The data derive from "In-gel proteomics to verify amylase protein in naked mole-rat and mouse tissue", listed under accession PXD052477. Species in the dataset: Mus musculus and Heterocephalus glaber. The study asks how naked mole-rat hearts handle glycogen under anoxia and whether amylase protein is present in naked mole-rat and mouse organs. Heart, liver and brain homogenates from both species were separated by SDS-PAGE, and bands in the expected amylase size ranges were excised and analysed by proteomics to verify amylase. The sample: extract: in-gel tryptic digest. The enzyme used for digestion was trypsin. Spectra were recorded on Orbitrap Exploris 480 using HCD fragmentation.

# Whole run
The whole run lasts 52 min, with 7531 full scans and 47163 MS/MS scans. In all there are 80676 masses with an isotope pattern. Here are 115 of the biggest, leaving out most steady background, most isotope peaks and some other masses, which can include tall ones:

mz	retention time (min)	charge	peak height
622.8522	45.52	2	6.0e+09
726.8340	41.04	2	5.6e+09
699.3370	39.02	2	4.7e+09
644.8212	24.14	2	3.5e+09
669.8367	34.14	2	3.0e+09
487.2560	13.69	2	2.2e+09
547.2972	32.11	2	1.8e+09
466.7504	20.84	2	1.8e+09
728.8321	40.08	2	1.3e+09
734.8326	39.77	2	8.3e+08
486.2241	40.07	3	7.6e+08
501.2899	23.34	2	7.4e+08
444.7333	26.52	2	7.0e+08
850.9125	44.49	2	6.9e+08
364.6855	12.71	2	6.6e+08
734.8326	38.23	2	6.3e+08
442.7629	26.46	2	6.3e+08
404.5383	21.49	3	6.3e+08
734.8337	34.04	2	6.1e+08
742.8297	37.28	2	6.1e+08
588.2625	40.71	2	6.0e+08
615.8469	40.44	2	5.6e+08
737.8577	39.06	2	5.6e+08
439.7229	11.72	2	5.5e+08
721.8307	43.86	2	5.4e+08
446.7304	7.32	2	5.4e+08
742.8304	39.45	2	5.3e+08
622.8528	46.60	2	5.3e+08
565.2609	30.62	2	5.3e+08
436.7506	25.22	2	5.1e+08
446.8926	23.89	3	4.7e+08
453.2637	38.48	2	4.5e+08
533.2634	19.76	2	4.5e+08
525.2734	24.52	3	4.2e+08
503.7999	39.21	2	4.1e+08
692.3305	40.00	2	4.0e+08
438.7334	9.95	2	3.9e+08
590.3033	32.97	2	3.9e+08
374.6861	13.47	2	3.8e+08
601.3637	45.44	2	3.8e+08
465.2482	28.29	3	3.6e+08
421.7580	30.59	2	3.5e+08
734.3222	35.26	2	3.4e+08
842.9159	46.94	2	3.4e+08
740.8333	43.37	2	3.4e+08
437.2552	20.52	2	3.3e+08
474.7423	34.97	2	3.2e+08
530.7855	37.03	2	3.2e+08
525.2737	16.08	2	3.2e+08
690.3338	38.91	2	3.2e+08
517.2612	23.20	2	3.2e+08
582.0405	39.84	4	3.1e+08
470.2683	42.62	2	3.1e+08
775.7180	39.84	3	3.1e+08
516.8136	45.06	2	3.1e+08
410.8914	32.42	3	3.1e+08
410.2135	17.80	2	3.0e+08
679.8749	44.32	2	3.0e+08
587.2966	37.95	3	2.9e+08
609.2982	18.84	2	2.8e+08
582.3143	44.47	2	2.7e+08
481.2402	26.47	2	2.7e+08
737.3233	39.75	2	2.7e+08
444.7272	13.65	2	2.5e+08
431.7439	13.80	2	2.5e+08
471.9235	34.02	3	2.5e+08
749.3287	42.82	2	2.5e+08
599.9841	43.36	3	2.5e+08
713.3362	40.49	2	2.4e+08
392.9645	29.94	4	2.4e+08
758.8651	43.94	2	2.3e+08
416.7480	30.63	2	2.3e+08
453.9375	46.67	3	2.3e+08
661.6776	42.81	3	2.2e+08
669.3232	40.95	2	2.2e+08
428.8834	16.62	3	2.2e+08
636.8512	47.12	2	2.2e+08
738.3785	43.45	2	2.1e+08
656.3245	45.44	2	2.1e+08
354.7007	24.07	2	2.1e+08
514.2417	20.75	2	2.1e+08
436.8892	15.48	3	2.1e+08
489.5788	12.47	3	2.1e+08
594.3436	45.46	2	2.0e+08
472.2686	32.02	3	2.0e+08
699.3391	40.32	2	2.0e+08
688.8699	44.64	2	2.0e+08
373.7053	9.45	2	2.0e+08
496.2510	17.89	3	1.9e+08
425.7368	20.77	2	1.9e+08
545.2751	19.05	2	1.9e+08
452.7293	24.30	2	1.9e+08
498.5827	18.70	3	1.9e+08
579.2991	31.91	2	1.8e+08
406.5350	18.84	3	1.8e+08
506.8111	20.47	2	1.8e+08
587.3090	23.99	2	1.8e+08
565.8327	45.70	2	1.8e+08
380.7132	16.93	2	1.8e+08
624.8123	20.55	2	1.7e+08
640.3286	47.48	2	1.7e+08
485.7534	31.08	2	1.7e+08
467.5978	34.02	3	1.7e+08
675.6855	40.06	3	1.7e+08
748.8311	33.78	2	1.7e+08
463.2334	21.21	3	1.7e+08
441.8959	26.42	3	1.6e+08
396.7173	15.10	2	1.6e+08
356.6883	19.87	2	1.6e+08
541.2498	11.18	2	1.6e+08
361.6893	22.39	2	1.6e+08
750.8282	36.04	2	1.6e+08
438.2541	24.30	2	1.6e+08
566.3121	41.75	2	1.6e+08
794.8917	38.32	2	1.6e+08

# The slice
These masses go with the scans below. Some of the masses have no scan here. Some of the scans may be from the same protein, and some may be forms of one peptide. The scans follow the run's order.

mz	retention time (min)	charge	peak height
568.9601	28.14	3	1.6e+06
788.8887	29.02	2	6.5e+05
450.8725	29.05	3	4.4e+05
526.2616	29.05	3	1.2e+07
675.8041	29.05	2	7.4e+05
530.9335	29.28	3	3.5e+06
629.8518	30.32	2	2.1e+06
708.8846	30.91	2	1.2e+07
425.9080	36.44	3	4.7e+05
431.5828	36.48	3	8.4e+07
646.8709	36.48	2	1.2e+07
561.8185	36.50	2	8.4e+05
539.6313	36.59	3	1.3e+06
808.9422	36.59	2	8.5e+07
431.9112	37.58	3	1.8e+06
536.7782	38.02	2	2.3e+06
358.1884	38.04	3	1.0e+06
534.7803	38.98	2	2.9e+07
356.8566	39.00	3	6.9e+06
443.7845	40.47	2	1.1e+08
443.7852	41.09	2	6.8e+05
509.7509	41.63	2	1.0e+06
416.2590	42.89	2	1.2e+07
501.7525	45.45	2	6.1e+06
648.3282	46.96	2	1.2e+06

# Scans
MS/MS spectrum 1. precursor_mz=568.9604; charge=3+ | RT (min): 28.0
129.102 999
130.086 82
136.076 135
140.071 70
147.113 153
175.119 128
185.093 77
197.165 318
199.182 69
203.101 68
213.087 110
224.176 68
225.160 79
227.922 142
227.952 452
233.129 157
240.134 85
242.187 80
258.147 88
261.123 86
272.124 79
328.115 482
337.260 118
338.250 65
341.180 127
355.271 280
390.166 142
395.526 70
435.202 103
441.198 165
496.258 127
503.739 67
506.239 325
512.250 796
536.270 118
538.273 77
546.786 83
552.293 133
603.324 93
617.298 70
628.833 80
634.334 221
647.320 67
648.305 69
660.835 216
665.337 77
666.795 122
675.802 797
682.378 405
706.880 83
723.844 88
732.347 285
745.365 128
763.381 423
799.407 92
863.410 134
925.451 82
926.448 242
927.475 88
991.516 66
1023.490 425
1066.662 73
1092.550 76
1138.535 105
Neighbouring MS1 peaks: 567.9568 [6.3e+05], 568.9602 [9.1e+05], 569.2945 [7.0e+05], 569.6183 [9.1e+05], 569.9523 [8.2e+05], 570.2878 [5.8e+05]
Assignment: KLLPDDPYEKAC(cam)QK (confident)
Source protein: Glutathione S-transferase omega (Gsto1, G5C8J3, Heterocephalus glaber)
Ions assigned: 147.11 y1 +K, 435.20 y3 +C(cam)Q, 506.24 y4 +A, 634.33 y5 +K, 763.38 y6 +E, 926.45 y7 +Y, 1023.49 y8 +P, 512.25 y8^2, 1138.54 y9 +D, 675.80 y11^2 +PD, 732.35 y12^2 +L, 242.19 b2 +KL, 355.27 b3 +L, 682.38 b6 +PDD, 536.27 b9^2 +PYE, 129.10 y1-H2O, 130.09 y1-NH3, 258.15 y2-NH3, 617.30 y5-NH3, 745.37 y6-H2O, 503.74 y8-NH3^2, 666.80 y11-H2O^2, 723.84 y12-NH3^2, 224.18 b2-H2O, 225.16 b2-NH3, 337.26 b3-H2O, 338.25 b3-NH3, 185.09 internal-PD-CO, 213.09 internal-PD, 233.13 internal-PY-CO, 261.12 internal-PY, 328.12 internal-PDD, 390.17 internal-PYE, 441.20 internal-LPDD, 136.08 immonium Y

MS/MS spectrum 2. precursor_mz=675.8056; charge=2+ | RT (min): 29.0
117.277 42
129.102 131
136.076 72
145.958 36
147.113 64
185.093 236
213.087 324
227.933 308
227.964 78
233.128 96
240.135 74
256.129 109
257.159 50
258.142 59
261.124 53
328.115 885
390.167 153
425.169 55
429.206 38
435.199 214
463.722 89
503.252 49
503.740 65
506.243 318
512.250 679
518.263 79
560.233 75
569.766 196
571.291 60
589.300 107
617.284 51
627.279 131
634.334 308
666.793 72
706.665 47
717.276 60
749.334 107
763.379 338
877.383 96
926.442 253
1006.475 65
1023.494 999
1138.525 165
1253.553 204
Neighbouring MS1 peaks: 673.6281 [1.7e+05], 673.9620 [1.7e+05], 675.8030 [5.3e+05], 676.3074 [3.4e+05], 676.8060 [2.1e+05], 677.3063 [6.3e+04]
Relative to scan 1, the neutral mass is about 354.26 Da lighter. Recurring here: scan 1's y3, y4, y5, y6, y7, y8, y8^2 and y9. Moved by the same mass: scan 1's b6 to 328.12 (b3 here).
Assignment: PDDPYEKAC(cam)QK (confident)
Source protein: Glutathione S-transferase omega (Gsto1, G5C8J3, Heterocephalus glaber)
Ions assigned: 147.11 y1 +K, 435.20 y3 +C(cam)Q, 506.24 y4 +A, 634.33 y5 +K, 763.38 y6 +E, 926.44 y7 +Y, 463.72 y7^2, 1023.49 y8 +P, 512.25 y8^2, 1138.53 y9 +D, 569.77 y9^2, 1253.55 y10 +D, 627.28 y10^2, 213.09 b2 +PD, 328.12 b3 +D, 425.17 b4 +P, 717.28 b6 +YE, 129.10 y1-H2O, 257.16 y2-H2O, 258.14 y2-NH3, 1006.48 y8-NH3, 503.25 y8-H2O^2, 503.74 y8-NH3^2, 185.09 a2, 666.79 parent-H2O^2, 233.13 internal-PY-CO, 261.12 internal-PY, 390.17 internal-PYE, 518.26 internal-PYEK, 589.30 internal-PYEKA, 749.33 internal-PYEKAC(cam), 136.08 immonium Y

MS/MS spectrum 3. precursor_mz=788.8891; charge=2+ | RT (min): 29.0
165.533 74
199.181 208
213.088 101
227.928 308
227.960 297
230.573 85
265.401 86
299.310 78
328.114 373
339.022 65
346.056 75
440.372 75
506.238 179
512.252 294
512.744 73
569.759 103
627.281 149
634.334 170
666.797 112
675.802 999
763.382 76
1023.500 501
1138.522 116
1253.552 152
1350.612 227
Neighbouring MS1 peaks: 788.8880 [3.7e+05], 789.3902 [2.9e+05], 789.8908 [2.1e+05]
Relative to scan 1, the neutral mass is about 128.10 Da lighter. The peaks in common include that scan's y4, y5, y6, y8, y8^2, y9 and y11^2.
Assignment: LLPDDPYEKAC(cam)QK (confident)
Source protein: Glutathione S-transferase omega (Gsto1, G5C8J3, Heterocephalus glaber)
Ions assigned: 506.24 y4, 634.33 y5 +K, 763.38 y6 +E, 1023.50 y8 +PY, 512.25 y8^2, 1138.52 y9 +D, 569.76 y9^2, 1253.55 y10 +D, 627.28 y10^2, 1350.61 y11 +P, 675.80 y11^2, 666.80 y11-H2O^2, 199.18 a2, 213.09 internal-PD, 328.11 internal-PDD

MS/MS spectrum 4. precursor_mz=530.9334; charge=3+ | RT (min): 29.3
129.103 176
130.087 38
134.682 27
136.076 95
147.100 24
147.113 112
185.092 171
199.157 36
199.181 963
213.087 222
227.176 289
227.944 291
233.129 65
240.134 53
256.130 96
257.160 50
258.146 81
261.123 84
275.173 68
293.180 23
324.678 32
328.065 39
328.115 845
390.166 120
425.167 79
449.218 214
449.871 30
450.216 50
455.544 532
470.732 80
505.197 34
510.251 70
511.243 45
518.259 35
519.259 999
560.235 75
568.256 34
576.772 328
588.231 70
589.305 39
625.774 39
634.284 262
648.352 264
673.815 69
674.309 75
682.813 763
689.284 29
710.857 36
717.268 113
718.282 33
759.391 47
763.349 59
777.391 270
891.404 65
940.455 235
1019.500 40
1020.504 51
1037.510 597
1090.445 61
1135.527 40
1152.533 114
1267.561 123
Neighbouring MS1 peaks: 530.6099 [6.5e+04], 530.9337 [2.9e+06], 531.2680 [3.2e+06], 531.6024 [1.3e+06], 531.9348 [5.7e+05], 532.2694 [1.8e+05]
Against scan 3, this peptide measures about 14.01 Da heavier. Shifted by that mass, divided by the ion's charge: scan 3's y5 to 648.35, y6 to 777.39, y8 to 1037.51, y8^2 to 519.26, y9 to 1152.53.
Assignment: LLPDDPYEKAC(pam)QK (leaning)
Source protein: Glutathione S-transferase omega (Gsto1, G5C8J3, Heterocephalus glaber), if the peptide is right
Ions assigned: 147.11 y1 +K, 275.17 y2 +Q, 449.22 y3 +C(pam), 648.35 y5 +KA, 324.68 y5^2, 777.39 y6 +E, 940.46 y7 +Y, 470.73 y7^2, 1037.51 y8 +P, 519.26 y8^2, 1152.53 y9 +D, 576.77 y9^2, 1267.56 y10 +D, 634.28 y10^2, 682.81 y11^2 +P, 455.54 y11^3, 227.18 b2 +LL, 129.10 y1-H2O, 130.09 y1-NH3, 257.16 y2-H2O, 258.15 y2-NH3, 759.39 y6-H2O, 1019.50 y8-H2O, 510.25 y8-H2O^2, 568.26 y9-NH3^2, 625.77 y10-NH3^2, 673.82 y11-H2O^2, 199.18 a2, 185.09 internal-PD-CO, 213.09 internal-PD, 233.13 internal-PY-CO, 261.12 internal-PY, 328.12 internal-PDD, 390.17 internal-PYE, 425.17 internal-PDDP, 505.20 internal-DPYE, 518.26 internal-PYEK, 588.23 internal-PDDPY, 763.35 internal-PYEKAC(pam), 136.08 immonium Y

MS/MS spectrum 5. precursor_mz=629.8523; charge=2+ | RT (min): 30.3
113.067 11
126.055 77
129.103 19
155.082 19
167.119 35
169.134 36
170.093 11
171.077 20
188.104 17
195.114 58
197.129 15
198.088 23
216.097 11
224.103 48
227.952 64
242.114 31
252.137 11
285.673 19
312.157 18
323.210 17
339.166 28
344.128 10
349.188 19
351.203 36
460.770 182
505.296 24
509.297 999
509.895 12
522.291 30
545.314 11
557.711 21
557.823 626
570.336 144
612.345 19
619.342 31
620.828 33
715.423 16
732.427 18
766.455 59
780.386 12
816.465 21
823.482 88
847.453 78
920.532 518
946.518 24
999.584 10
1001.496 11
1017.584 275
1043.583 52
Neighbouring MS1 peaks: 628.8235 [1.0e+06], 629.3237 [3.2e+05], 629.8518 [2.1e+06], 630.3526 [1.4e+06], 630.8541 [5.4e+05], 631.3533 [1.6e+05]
Assignment: GSPPPGPVPAGGLR (fairly confident)
Source protein: Glutathione S-transferase omega (Gsto1, G5C8J3, Heterocephalus glaber)
Ions assigned: 570.34 y6, 766.46 y8 +PV, 823.48 y9 +G, 920.53 y10 +P, 460.77 y10^2, 1017.58 y11 +P, 509.30 y11^2, 557.82 y12^2 +P, 242.11 b3 +GSP, 339.17 b4 +P, 224.10 b3-H2O, 155.08 internal-PG, 167.12 internal-PP-CO, 169.13 internal-PV-CO, 195.11 internal-PP, 197.13 internal-PV, 349.19 internal-PPPG, 351.20 internal-PGPV

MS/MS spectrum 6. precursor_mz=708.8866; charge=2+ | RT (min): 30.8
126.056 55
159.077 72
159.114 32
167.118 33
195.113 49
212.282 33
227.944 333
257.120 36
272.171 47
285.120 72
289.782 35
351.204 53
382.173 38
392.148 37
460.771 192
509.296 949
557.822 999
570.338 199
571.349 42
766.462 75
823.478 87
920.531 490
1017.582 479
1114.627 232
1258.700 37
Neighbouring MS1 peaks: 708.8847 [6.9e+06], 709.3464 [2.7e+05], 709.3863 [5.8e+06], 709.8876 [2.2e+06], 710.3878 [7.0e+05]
Compared with scan 5, this peptide measures about 158.07 Da heavier. Shared peaks include that scan's y6, y8, y9, y10, y10^2, y11, y11^2 and y12^2.
Assignment: SAGSPPPGPVPAGGLR (fairly confident)
Source protein: Glutathione S-transferase omega (Gsto1, G5C8J3, Heterocephalus glaber)
Ions assigned: 570.34 y6, 766.46 y8 +PV, 823.48 y9 +G, 920.53 y10 +P, 460.77 y10^2, 1017.58 y11 +P, 509.30 y11^2, 1114.63 y12 +P, 557.82 y12^2, 1258.70 y14 +GS, 159.08 b2 +SA, 285.12 b4-H2O, 382.17 b5-H2O, 167.12 internal-PP-CO, 195.11 internal-PP, 351.20 internal-PGPV

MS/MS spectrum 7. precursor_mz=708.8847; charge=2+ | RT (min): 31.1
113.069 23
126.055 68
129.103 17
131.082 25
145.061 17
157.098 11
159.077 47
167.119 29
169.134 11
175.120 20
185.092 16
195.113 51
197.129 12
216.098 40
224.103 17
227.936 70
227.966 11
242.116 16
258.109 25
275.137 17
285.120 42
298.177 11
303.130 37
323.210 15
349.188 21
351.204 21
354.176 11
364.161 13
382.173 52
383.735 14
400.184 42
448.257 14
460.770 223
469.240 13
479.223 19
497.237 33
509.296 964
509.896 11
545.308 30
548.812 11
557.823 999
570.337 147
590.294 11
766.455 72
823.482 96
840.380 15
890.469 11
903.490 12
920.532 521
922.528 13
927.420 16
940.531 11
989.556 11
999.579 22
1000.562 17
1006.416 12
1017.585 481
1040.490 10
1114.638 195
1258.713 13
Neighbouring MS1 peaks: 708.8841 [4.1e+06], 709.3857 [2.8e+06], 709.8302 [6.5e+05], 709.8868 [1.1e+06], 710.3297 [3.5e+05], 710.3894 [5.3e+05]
Same precursor as scan 6 and at about the same time. Shared peaks include that scan's y8, y9, y10, y10^2, y11, y11^2, y12 and y12^2.
Assignment: SAGSPPPGPVPAGGLR (confident)
Source protein: Glutathione S-transferase omega (Gsto1, G5C8J3, Heterocephalus glaber)
Ions assigned: 175.12 y1 +R, 570.34 y6, 766.46 y8 +PV, 383.74 y8^2, 823.48 y9 +G, 920.53 y10 +P, 460.77 y10^2, 1017.59 y11 +P, 509.30 y11^2, 1114.64 y12 +P, 557.82 y12^2, 159.08 b2 +SA, 216.10 b3 +G, 303.13 b4 +S, 400.18 b5 +P, 497.24 b6 +P, 1000.56 y11-NH3, 285.12 b4-H2O, 382.17 b5-H2O, 479.22 b6-H2O, 131.08 a2, 275.14 a4, 469.24 a6, 145.06 internal-GS, 157.10 internal-SP-CO, 167.12 internal-PP-CO, 169.13 internal-PV-CO, 185.09 internal-SP, 195.11 internal-PP, 197.13 internal-PV, 224.10 internal-GSP-H2O, 242.12 internal-GSP, 349.19 internal-PPPG, 351.20 internal-PGPV, 448.26 internal-PPGPV, 545.31 internal-PPPGPV

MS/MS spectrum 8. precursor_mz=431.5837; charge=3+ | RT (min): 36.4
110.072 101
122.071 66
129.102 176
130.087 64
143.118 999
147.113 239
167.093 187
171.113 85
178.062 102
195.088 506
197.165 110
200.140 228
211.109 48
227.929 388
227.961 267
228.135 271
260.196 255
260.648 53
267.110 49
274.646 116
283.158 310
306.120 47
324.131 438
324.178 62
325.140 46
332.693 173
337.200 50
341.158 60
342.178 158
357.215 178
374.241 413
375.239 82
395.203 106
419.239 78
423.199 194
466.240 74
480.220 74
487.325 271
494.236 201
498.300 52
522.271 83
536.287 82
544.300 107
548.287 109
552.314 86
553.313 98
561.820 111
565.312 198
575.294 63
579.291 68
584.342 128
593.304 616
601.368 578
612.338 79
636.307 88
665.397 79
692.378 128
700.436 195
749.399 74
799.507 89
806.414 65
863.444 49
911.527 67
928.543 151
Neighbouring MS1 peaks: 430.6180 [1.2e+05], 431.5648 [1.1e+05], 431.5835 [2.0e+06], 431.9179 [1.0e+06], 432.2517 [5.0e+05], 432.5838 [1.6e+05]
Assignment: GIGHEVVNINLK (confident)
Source protein: Glutathione S-transferase omega (Gsto1, G5C8J3, Heterocephalus glaber)
Ions assigned: 147.11 y1 +K, 260.20 y2 +L, 374.24 y3 +N, 487.33 y4 +I, 601.37 y5 +N, 700.44 y6 +V, 799.51 y7 +V, 928.54 y8 +E, 561.82 y10^2 +GH, 171.11 b2 +GI, 228.14 b3 +G, 494.24 b5 +HE, 593.30 b6 +V, 692.38 b7 +V, 806.41 b8 +N, 129.10 y1-H2O, 130.09 y1-NH3, 357.22 y3-NH3, 584.34 y5-NH3, 911.53 y8-NH3, 575.29 b6-H2O, 395.20 b8-NH3^2, 143.12 a2, 200.14 a3, 466.24 a5, 565.31 a6, 167.09 internal-GH-CO, 195.09 internal-GH, 267.11 internal-HE, 306.12 internal-GHE-H2O, 324.13 internal-GHE, 342.18 internal-NIN, 423.20 internal-GHEV, 110.07 immonium H

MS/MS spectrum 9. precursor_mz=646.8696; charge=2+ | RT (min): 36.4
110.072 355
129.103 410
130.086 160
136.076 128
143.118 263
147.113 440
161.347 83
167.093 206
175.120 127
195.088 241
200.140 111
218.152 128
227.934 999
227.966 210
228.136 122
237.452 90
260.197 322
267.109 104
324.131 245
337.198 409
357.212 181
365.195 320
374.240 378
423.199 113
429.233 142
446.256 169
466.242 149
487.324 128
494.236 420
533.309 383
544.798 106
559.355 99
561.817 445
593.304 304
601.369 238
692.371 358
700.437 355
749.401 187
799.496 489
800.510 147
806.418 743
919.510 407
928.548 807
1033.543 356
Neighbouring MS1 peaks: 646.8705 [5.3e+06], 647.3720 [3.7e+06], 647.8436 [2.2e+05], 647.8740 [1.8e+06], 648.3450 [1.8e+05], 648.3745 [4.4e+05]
Same neutral mass as scan 8, in a different charge state and at about the same time. The peaks in common include that scan's y2, y3, y4, y5, y6, y7, y8 and y10^2.
Assignment: GIGHEVVNINLK (confident)
Source protein: Glutathione S-transferase omega (Gsto1, G5C8J3, Heterocephalus glaber)
Ions assigned: 147.11 y1 +K, 260.20 y2 +L, 374.24 y3 +N, 487.32 y4 +I, 601.37 y5 +N, 700.44 y6 +V, 799.50 y7 +V, 928.55 y8 +E, 533.31 y9^2 +H, 561.82 y10^2 +G, 228.14 b3 +GIG, 365.20 b4 +H, 494.24 b5 +E, 593.30 b6 +V, 692.37 b7 +V, 806.42 b8 +N, 919.51 b9 +I, 1033.54 b10 +N, 129.10 y1-H2O, 130.09 y1-NH3, 357.21 y3-NH3, 143.12 a2, 200.14 a3, 337.20 a4, 466.24 a5, 167.09 internal-GH-CO, 195.09 internal-GH, 267.11 internal-HE, 324.13 internal-GHE, 423.20 internal-GHEV, 110.07 immonium H

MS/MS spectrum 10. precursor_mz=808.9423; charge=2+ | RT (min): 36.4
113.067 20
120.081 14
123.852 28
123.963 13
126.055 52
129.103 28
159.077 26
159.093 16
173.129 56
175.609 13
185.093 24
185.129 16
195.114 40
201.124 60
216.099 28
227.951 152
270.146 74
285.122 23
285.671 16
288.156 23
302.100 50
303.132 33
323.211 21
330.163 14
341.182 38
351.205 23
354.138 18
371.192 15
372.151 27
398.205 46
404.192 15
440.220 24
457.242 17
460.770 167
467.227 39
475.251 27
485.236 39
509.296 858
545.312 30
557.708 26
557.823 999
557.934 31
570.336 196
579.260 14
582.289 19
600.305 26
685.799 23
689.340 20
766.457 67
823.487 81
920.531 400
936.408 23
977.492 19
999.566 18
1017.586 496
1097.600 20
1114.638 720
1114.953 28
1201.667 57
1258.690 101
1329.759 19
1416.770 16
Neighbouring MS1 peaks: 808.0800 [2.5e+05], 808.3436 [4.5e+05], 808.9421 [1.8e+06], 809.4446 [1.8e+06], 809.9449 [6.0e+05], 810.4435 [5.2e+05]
Compared with scan 6, the neutral mass is about 200.11 Da heavier. Recurring here: that scan's y9, y10, y10^2, y11, y11^2, y12, y12^2 and y14.
Assignment: SLSAGSPPPGPVPAGGLR (confident)
Source protein: Glutathione S-transferase omega (Gsto1, G5C8J3, Heterocephalus glaber)
Ions assigned: 570.34 y6, 766.46 y8 +PV, 823.49 y9 +G, 920.53 y10 +P, 460.77 y10^2, 1017.59 y11 +P, 509.30 y11^2, 1114.64 y12 +P, 557.82 y12^2, 1201.67 y13 +S, 1258.69 y14 +G, 1416.77 y16 +SA, 201.12 b2 +SL, 288.16 b3 +S, 600.31 b7, 270.15 b3-H2O, 341.18 b4-H2O, 398.21 b5-H2O, 485.24 b6-H2O, 582.29 b7-H2O, 173.13 a2, 159.08 internal-SA, 185.09 internal-SP, 195.11 internal-PP, 216.10 internal-SAG, 303.13 internal-SAGS, 351.21 internal-PGPV, 545.31 internal-PPPGPV

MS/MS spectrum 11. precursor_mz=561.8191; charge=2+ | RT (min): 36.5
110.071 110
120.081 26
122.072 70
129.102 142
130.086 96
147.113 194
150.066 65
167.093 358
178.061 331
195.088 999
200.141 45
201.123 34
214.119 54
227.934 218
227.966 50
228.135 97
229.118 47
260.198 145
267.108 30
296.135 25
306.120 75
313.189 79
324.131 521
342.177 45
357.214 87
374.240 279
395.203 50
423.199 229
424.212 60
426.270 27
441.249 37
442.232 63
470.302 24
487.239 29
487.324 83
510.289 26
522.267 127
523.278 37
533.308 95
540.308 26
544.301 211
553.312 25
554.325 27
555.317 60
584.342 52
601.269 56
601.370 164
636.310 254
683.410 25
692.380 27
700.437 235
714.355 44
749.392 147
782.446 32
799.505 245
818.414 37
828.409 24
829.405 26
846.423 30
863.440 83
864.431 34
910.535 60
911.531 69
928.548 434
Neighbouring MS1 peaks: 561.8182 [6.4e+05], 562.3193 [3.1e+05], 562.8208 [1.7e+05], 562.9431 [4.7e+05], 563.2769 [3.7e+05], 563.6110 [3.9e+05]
Relative to scan 9, this peptide measures about 170.10 Da lighter. The two peak together, so the shorter may have broken off the longer in the ion source. The peaks in common include scan 9's y2, y3, y4, y5, y6, y7, y8 and y9^2. Shifted by that mass: scan 9's b4 to 195.09 (b2 here), b5 to 324.13 (b3 here), b6 to 423.20 (b4 here), b7 to 522.27 (b5 here), b8 to 636.31 (b6 here).
Assignment: GHEVVNINLK (confident)
Source protein: Glutathione S-transferase omega (Gsto1, G5C8J3, Heterocephalus glaber)
Ions assigned: 147.11 y1 +K, 260.20 y2 +L, 374.24 y3 +N, 487.32 y4 +I, 601.37 y5 +N, 700.44 y6 +V, 799.51 y7 +V, 928.55 y8 +E, 533.31 y9^2 +H, 195.09 b2 +GH, 324.13 b3 +E, 423.20 b4 +V, 522.27 b5 +V, 636.31 b6 +N, 749.39 b7 +I, 863.44 b8 +N, 129.10 y1-H2O, 130.09 y1-NH3, 357.21 y3-NH3, 470.30 y4-NH3, 584.34 y5-NH3, 683.41 y6-NH3, 910.54 y8-H2O, 306.12 b3-H2O, 167.09 a2, 296.14 a3, 395.20 a4, 200.14 internal-NI-CO, 201.12 internal-EV-CO, 214.12 internal-VN, 228.14 internal-NI, 229.12 internal-EV, 267.11 internal-HE, 313.19 internal-VVN, 342.18 internal-NIN, 426.27 internal-VVNI, 441.25 internal-VNIN, 442.23 internal-EVVN, 110.07 immonium H, 911.53 y8-H2O M+1

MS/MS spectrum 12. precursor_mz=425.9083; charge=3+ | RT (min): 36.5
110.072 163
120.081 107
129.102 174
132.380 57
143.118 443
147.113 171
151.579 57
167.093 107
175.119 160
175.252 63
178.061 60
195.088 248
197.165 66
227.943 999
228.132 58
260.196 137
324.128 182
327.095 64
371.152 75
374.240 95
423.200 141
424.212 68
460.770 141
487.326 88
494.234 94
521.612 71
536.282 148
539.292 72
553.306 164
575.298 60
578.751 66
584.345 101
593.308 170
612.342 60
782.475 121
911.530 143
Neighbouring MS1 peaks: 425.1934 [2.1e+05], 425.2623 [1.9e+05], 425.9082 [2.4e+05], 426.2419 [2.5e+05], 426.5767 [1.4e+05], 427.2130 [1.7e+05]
Compared with scan 9, this peptide measures about 17.02 Da lighter. Recurring here: scan 9's b3, b5, b6, y1, y2, y3 and y4. Shifted by that mass, divided by the ion's charge: scan 9's y5 to 584.35, y7 to 782.48, y8 to 911.53, y10^2 to 553.31.
Assignment: GIGHEVVN(-nh3)INLK (leaning)
Source protein: Glutathione S-transferase omega (Gsto1, G5C8J3, Heterocephalus glaber), if the peptide is right
Ions assigned: 147.11 y1 +K, 260.20 y2 +L, 374.24 y3 +N, 487.33 y4 +I, 584.35 y5 +N(-nh3), 782.48 y7 +VV, 911.53 y8 +E, 553.31 y10^2 +GH, 228.13 b3 +GIG, 494.23 b5 +HE, 593.31 b6 +V, 129.10 y1-H2O, 575.30 b6-H2O, 143.12 a2, 324.13 internal-GHE, 423.20 internal-GHEV, 110.07 immonium H

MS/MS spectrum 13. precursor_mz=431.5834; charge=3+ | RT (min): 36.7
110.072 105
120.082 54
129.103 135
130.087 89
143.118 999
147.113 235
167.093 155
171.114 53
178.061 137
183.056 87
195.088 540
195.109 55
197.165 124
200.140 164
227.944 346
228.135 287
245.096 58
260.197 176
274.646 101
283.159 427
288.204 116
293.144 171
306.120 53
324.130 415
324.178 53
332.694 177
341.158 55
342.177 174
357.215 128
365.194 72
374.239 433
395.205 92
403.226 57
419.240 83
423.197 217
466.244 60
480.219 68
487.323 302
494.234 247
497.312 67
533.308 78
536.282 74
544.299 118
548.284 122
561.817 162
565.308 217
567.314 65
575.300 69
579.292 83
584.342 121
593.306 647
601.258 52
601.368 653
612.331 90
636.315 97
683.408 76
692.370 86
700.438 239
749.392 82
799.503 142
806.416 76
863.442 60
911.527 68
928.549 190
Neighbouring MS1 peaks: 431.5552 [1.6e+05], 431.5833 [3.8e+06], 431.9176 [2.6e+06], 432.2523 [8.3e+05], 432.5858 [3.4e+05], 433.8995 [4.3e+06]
Same precursor as scan 8 and at about the same time. Shared peaks include that scan's y2, y3, y4, y5, y6, y7, y8 and y10^2.
Assignment: GIGHEVVNINLK (confident)
Source protein: Glutathione S-transferase omega (Gsto1, G5C8J3, Heterocephalus glaber)
Ions assigned: 147.11 y1 +K, 260.20 y2 +L, 374.24 y3 +N, 487.32 y4 +I, 601.37 y5 +N, 700.44 y6 +V, 799.50 y7 +V, 928.55 y8 +E, 533.31 y9^2 +H, 561.82 y10^2 +G, 171.11 b2 +GI, 228.14 b3 +G, 365.19 b4 +H, 494.23 b5 +E, 593.31 b6 +V, 692.37 b7 +V, 806.42 b8 +N, 129.10 y1-H2O, 130.09 y1-NH3, 357.22 y3-NH3, 584.34 y5-NH3, 683.41 y6-NH3, 911.53 y8-NH3, 575.30 b6-H2O, 395.21 b8-NH3^2, 565.31 b11-NH3^2, 143.12 a2, 200.14 a3, 466.24 a5, 167.09 internal-GH-CO, 195.09 internal-GH, 306.12 internal-GHE-H2O, 324.13 internal-GHE, 342.18 internal-NIN, 423.20 internal-GHEV, 110.07 immonium H

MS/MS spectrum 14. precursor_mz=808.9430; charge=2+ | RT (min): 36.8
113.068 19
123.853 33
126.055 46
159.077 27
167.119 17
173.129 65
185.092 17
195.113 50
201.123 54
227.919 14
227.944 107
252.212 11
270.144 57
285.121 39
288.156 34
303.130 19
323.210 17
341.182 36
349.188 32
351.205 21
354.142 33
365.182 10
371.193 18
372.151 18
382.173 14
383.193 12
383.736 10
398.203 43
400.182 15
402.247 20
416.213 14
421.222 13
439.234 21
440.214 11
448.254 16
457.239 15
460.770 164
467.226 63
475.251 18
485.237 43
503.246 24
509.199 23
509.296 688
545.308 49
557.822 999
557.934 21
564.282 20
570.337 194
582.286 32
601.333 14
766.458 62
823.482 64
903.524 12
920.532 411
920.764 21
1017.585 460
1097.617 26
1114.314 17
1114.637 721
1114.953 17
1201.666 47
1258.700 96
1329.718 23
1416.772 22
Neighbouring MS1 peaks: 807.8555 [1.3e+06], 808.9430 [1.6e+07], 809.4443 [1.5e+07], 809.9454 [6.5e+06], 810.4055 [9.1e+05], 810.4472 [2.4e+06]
Same precursor as scan 10 and at about the same time. Recurring here: that scan's y10^2, y11, y11^2, y12, y12^2, y13, y14 and y16.
Assignment: SLSAGSPPPGPVPAGGLR (confident)
Source protein: Glutathione S-transferase omega (Gsto1, G5C8J3, Heterocephalus glaber)
Ions assigned: 402.25 y4, 570.34 y6 +PA, 766.46 y8 +PV, 823.48 y9 +G, 920.53 y10 +P, 460.77 y10^2, 1017.59 y11 +P, 509.30 y11^2, 1114.64 y12 +P, 557.82 y12^2, 1201.67 y13 +S, 601.33 y13^2, 1258.70 y14 +G, 1329.72 y15 +A, 1416.77 y16 +S, 201.12 b2 +SL, 288.16 b3 +S, 416.21 b5 +AG, 503.25 b6 +S, 1097.62 y12-NH3, 270.14 b3-H2O, 341.18 b4-H2O, 398.20 b5-H2O, 485.24 b6-H2O, 582.29 b7-H2O, 173.13 a2, 475.25 a6, 159.08 internal-SA, 167.12 internal-PP-CO, 185.09 internal-SP, 195.11 internal-PP, 303.13 internal-SAGS, 349.19 internal-PPPG, 351.21 internal-PGPV, 448.25 internal-PPGPV, 545.31 internal-PPPGPV

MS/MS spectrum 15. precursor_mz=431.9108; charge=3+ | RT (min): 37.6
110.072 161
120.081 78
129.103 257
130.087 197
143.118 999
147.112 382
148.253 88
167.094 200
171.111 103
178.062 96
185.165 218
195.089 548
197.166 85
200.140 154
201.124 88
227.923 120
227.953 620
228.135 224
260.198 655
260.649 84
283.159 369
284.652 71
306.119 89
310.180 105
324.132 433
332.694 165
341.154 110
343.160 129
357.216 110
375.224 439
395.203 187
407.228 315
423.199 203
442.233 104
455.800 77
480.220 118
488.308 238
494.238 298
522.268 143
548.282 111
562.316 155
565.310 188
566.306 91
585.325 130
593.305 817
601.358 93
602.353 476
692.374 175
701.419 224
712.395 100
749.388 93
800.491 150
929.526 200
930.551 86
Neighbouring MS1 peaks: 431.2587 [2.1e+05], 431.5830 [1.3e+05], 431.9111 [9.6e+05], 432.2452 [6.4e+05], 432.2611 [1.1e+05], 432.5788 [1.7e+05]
Against scan 8, the neutral mass is about 0.98 Da heavier. Recurring here: that scan's b2, b3, b5, b6, b7, y1 and y2. Shifted by that mass: that scan's y3 to 375.22, y4 to 488.31, y5 to 602.35, y6 to 701.42, y7 to 800.49.
Assignment: GIGHEVVNIN(deam)LK (confident)
Source protein: Glutathione S-transferase omega (Gsto1, G5C8J3, Heterocephalus glaber)
Ions assigned: 147.11 y1 +K, 260.20 y2 +L, 375.22 y3 +N(deam), 488.31 y4 +I, 602.35 y5 +N, 701.42 y6 +V, 800.49 y7 +V, 929.53 y8 +E, 562.32 y10^2 +GH, 171.11 b2 +GI, 228.14 b3 +G, 494.24 b5 +HE, 593.31 b6 +V, 692.37 b7 +V, 129.10 y1-H2O, 130.09 y1-NH3, 357.22 y3-H2O, 585.33 y5-NH3, 395.20 b8-NH3^2, 565.31 b11-H2O^2, 143.12 a2, 200.14 a3, 167.09 internal-GH-CO, 195.09 internal-GH, 306.12 internal-GHE-H2O, 324.13 internal-GHE, 343.16 internal-NIN(deam), 423.20 internal-GHEV, 442.23 internal-EVVN, 110.07 immonium H

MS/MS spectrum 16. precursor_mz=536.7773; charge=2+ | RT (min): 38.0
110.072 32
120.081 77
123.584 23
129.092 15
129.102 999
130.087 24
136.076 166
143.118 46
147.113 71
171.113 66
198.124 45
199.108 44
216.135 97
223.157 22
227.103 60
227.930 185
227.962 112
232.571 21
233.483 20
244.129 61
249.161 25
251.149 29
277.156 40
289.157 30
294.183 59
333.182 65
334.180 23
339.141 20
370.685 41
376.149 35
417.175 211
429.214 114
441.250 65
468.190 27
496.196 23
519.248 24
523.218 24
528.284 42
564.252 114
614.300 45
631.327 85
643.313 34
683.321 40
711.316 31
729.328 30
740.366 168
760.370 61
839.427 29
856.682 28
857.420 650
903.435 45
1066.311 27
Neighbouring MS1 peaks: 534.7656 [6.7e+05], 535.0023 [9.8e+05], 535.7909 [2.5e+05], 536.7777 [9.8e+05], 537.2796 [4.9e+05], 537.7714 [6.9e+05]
Assignment: SKPEW(kyn)FFK (fairly confident)
Source protein: Glutathione S-transferase omega (Gsto1, G5C8J3, Heterocephalus glaber)
Ions assigned: 147.11 y1 +K, 294.18 y2 +F, 441.25 y3 +F, 631.33 y4 +W(kyn), 760.37 y5 +E, 857.42 y6 +P, 429.21 y6^2, 216.14 b2 +SK, 129.10 y1-H2O, 130.09 y1-NH3, 277.16 y2-NH3, 198.12 b2-H2O, 199.11 b2-NH3, 614.30 b5-H2O, 417.18 internal-PEW(kyn), 711.32 internal-PEW(kyn)FF, 120.08 immonium F

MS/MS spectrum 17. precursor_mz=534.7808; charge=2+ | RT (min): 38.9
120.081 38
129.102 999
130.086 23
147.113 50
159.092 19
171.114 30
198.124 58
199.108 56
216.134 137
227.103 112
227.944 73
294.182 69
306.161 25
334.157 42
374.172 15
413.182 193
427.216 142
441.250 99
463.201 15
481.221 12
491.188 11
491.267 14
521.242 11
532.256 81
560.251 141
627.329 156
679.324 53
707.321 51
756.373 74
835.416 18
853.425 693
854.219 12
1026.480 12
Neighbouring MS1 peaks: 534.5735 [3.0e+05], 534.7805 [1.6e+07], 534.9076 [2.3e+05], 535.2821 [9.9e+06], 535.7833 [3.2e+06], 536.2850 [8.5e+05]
Against scan 16, the neutral mass is about 3.99 Da lighter. Shared peaks include that scan's b2, y1, y2 and y3. Moved by the same mass, divided by the ion's charge: scan 16's y4 to 627.33, y5 to 756.37, y6 to 853.43, y6^2 to 427.22.
Assignment: SKPEWFFK (confident)
Source protein: Glutathione S-transferase omega (Gsto1, G5C8J3, Heterocephalus glaber)
Ions assigned: 147.11 y1 +K, 294.18 y2 +F, 441.25 y3 +F, 627.33 y4 +W, 756.37 y5 +E, 853.43 y6 +P, 427.22 y6^2, 491.27 y7^2 +K, 216.13 b2 +SK, 129.10 y1-H2O, 130.09 y1-NH3, 835.42 y6-H2O, 198.12 b2-H2O, 199.11 b2-NH3, 227.10 internal-PE, 306.16 internal-WF-CO, 334.16 internal-WF, 413.18 internal-PEW, 463.20 internal-EWF, 481.22 internal-WFF, 560.25 internal-PEWF, 707.32 internal-PEWFF, 120.08 immonium F, 159.09 immonium W

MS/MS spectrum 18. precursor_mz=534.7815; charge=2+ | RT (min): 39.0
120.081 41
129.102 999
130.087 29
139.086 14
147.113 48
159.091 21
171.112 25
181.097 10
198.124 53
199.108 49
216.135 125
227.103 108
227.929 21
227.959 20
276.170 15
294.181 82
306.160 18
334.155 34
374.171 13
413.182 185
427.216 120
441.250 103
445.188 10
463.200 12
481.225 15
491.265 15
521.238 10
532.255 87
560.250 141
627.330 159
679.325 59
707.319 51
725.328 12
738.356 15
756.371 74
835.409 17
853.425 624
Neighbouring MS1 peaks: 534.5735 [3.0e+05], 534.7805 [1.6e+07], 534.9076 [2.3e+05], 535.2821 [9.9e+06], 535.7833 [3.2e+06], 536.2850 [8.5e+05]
The same precursor as scan 17 and at about the same time. Shared peaks include scan 17's y1, y2, y3, y4, y5, y6, y6^2 and y7^2.
Assignment: SKPEWFFK (confident)
Source protein: Glutathione S-transferase omega (Gsto1, G5C8J3, Heterocephalus glaber)
Ions assigned: 147.11 y1 +K, 294.18 y2 +F, 441.25 y3 +F, 627.33 y4 +W, 756.37 y5 +E, 853.43 y6 +P, 427.22 y6^2, 491.27 y7^2 +K, 216.14 b2 +SK, 129.10 y1-H2O, 130.09 y1-NH3, 276.17 y2-H2O, 738.36 y5-H2O, 835.41 y6-H2O, 198.12 b2-H2O, 199.11 b2-NH3, 227.10 internal-PE, 306.16 internal-WF-CO, 334.16 internal-WF, 413.18 internal-PEW, 445.19 internal-EWF-H2O, 463.20 internal-EWF, 481.23 internal-WFF, 560.25 internal-PEWF, 707.32 internal-PEWFF, 120.08 immonium F, 159.09 immonium W

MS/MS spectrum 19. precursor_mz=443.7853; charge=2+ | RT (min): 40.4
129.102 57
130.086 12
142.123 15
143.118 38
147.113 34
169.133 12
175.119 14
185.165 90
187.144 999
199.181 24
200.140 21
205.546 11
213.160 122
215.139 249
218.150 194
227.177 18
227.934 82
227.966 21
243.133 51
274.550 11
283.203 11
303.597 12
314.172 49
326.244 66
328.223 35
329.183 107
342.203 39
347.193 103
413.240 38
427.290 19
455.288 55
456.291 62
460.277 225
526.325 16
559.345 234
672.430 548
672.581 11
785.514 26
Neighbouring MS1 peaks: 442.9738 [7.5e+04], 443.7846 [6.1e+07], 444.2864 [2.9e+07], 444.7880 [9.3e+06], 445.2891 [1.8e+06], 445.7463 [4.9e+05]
Assignment: TLLVLEAK (confident)
Source protein: Glutathione S-transferase omega (Gsto1, G5C8J3, Heterocephalus glaber)
Ions assigned: 147.11 y1 +K, 218.15 y2 +A, 347.19 y3 +E, 460.28 y4 +L, 559.35 y5 +V, 672.43 y6 +L, 785.51 y7 +L, 215.14 b2 +TL, 328.22 b3 +L, 427.29 b4 +V, 129.10 y1-H2O, 130.09 y1-NH3, 200.14 y2-H2O, 329.18 y3-H2O, 187.14 a2, 185.17 internal-LV-CO, 199.18 internal-LL-CO, 213.16 internal-LV, 227.18 internal-LL, 243.13 internal-LE, 314.17 internal-LEA, 326.24 internal-LLV, 342.20 internal-VLE, 413.24 internal-VLEA, 455.29 internal-LVLE

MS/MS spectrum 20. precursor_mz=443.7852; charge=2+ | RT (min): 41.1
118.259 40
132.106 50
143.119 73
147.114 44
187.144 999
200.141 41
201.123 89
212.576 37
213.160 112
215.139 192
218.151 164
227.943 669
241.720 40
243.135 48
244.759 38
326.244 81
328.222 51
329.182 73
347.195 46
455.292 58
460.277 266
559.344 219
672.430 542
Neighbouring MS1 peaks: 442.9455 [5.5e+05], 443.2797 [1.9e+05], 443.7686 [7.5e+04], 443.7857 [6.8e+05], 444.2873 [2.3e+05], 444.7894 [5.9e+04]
The same precursor as scan 19. Shared peaks include scan 19's b2, b3, y1, y2, y3, y4, y5 and y6.
Assignment: TLLVLEAK (confident)
Source protein: Glutathione S-transferase omega (Gsto1, G5C8J3, Heterocephalus glaber)
Ions assigned: 147.11 y1 +K, 218.15 y2 +A, 347.20 y3 +E, 460.28 y4 +L, 559.34 y5 +V, 672.43 y6 +L, 215.14 b2 +TL, 328.22 b3 +L, 200.14 y2-H2O, 201.12 y2-NH3, 329.18 y3-H2O, 187.14 a2, 213.16 internal-LV, 243.14 internal-LE, 326.24 internal-LLV

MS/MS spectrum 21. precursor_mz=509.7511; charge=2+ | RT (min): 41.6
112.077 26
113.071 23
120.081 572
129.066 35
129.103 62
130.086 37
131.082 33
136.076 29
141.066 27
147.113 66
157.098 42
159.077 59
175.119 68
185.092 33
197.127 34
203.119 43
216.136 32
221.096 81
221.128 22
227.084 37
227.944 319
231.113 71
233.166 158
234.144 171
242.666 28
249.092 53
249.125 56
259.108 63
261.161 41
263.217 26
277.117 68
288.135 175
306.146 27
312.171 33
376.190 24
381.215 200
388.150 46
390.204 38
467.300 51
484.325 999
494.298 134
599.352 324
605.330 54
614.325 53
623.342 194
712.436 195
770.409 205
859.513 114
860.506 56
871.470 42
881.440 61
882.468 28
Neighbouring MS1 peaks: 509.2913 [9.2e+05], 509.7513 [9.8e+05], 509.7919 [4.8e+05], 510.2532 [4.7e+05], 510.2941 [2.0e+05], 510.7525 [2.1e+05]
Assignment: M(ox)TFELFSK (confident)
Source protein: Glutathione S-transferase omega (Gsto1, G5C8J3, Heterocephalus glaber)
Ions assigned: 147.11 y1 +K, 234.14 y2 +S, 381.22 y3 +F, 494.30 y4 +L, 623.34 y5 +E, 312.17 y5^2, 770.41 y6 +F, 871.47 y7 +T, 249.09 b2 +M(ox)T, 129.10 y1-H2O, 130.09 y1-NH3, 216.14 y2-H2O, 605.33 y5-H2O, 185.09 b2-CH4SO, 221.10 a2, 390.20 internal-FEL, 120.08 immonium F

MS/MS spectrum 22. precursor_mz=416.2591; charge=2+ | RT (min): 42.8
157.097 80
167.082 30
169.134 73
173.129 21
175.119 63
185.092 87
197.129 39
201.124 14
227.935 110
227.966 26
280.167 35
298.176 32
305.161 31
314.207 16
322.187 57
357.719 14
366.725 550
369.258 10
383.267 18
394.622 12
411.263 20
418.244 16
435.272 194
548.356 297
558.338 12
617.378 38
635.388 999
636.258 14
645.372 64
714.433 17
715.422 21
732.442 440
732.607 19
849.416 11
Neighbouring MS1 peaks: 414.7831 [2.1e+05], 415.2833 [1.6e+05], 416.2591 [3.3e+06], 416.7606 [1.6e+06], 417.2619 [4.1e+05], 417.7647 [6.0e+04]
Assignment: VPSLLFR (confident)
Source protein: Glutathione S-transferase omega (Gsto1, G5C8J3, Heterocephalus glaber)
Ions assigned: 175.12 y1 +R, 322.19 y2 +F, 435.27 y3 +L, 548.36 y4 +L, 635.39 y5 +S, 732.44 y6 +P, 366.73 y6^2, 197.13 b2 +VP, 305.16 y2-NH3, 418.24 y3-NH3, 617.38 y5-H2O, 714.43 y6-H2O, 357.72 y6-H2O^2, 169.13 a2, 157.10 internal-PS-CO, 167.08 internal-PS-H2O, 173.13 internal-SL-CO, 185.09 internal-PS, 201.12 internal-SL, 280.17 internal-PSL-H2O, 298.18 internal-PSL, 314.21 internal-SLL, 411.26 internal-PSLL

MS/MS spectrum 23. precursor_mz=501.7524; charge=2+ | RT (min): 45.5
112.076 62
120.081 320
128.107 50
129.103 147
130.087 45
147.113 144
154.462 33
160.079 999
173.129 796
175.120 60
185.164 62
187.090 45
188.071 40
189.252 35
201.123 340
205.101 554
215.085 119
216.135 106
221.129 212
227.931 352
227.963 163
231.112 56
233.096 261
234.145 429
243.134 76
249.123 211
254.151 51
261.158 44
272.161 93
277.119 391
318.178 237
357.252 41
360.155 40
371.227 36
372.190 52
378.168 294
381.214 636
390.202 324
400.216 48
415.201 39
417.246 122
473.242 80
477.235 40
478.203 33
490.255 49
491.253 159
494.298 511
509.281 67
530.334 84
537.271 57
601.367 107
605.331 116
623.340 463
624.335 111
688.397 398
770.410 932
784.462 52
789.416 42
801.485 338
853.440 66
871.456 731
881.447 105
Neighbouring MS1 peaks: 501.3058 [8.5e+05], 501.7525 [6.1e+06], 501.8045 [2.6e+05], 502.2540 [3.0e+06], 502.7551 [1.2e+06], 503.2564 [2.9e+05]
Against scan 21, this peptide measures about 16.00 Da lighter. The peaks in common include scan 21's y1, y2, y3, y4, y5, y6 and y7. Moved by the same mass: that scan's b2 to 233.10.
Assignment: MTFELFSK (confident)
Source protein: Glutathione S-transferase omega (Gsto1, G5C8J3, Heterocephalus glaber)
Ions assigned: 147.11 y1 +K, 234.15 y2 +S, 381.21 y3 +F, 494.30 y4 +L, 623.34 y5 +E, 770.41 y6 +F, 871.46 y7 +T, 233.10 b2 +MT, 129.10 y1-H2O, 130.09 y1-NH3, 216.14 y2-H2O, 605.33 y5-H2O, 853.44 y7-H2O, 215.09 b2-H2O, 205.10 a2, 221.13 internal-TF-CO, 231.11 internal-TF-H2O, 243.13 internal-EL, 249.12 internal-TF, 261.16 internal-LF, 277.12 internal-FE, 360.16 internal-TFE-H2O, 372.19 internal-FEL-H2O, 378.17 internal-TFE, 390.20 internal-FEL, 477.24 internal-ELFS, 491.25 internal-TFEL, 537.27 internal-FELF, 120.08 immonium F
Probable second peptide in the scan: SILSALVNGK [z=2] - 201.12 b2, 318.18 y3, 417.25 y4, 530.33 y5, 601.37 y6, 688.40 y7, 801.49 y8

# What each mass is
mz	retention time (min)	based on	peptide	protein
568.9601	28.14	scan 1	KLLPDDPYEKAC(cam)QK	Gsto1
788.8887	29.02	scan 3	LLPDDPYEKAC(cam)QK	Gsto1
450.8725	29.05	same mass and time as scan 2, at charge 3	PDDPYEKAC(cam)QK	Gsto1
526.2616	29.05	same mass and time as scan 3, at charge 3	LLPDDPYEKAC(cam)QK	Gsto1
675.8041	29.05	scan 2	PDDPYEKAC(cam)QK	Gsto1
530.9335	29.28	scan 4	LLPDDPYEKAC(pam)QK (uncertain)	Gsto1, if the peptide is right
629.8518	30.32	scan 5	GSPPPGPVPAGGLR	Gsto1
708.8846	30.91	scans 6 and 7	SAGSPPPGPVPAGGLR	Gsto1
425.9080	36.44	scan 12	GIGHEVVN(-nh3)INLK (uncertain)	Gsto1, if the peptide is right
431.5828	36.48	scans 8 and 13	GIGHEVVNINLK	Gsto1
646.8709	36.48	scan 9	GIGHEVVNINLK	Gsto1
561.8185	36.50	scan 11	GHEVVNINLK	Gsto1
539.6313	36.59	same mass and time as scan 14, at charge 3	SLSAGSPPPGPVPAGGLR	Gsto1
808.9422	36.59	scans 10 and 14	SLSAGSPPPGPVPAGGLR	Gsto1
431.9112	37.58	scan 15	GIGHEVVNIN(deam)LK	Gsto1
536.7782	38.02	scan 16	SKPEW(kyn)FFK	Gsto1
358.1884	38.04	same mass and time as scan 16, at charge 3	SKPEW(kyn)FFK	Gsto1
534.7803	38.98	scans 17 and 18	SKPEWFFK	Gsto1
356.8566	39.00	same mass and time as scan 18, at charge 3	SKPEWFFK	Gsto1
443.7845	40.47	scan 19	TLLVLEAK	Gsto1
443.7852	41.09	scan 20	TLLVLEAK	Gsto1
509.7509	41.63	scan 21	M(ox)TFELFSK	Gsto1
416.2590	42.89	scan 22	VPSLLFR	Gsto1
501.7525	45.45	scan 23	MTFELFSK	Gsto1
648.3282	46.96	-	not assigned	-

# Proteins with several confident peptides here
- Scans 1, 2, 3, 5, 6, 7, 8, 9, 10, 11, 13, 14, 15, 16, 17, 18, 19, 20, 21, 22 and 23: 12 peptides of Glutathione S-transferase omega (Gsto1, G5C8J3, Heterocephalus glaber). These scans cover residues 5-22, 35-62 and 98-126 of its 239 residues. Scans 4 and 12 may belong here too.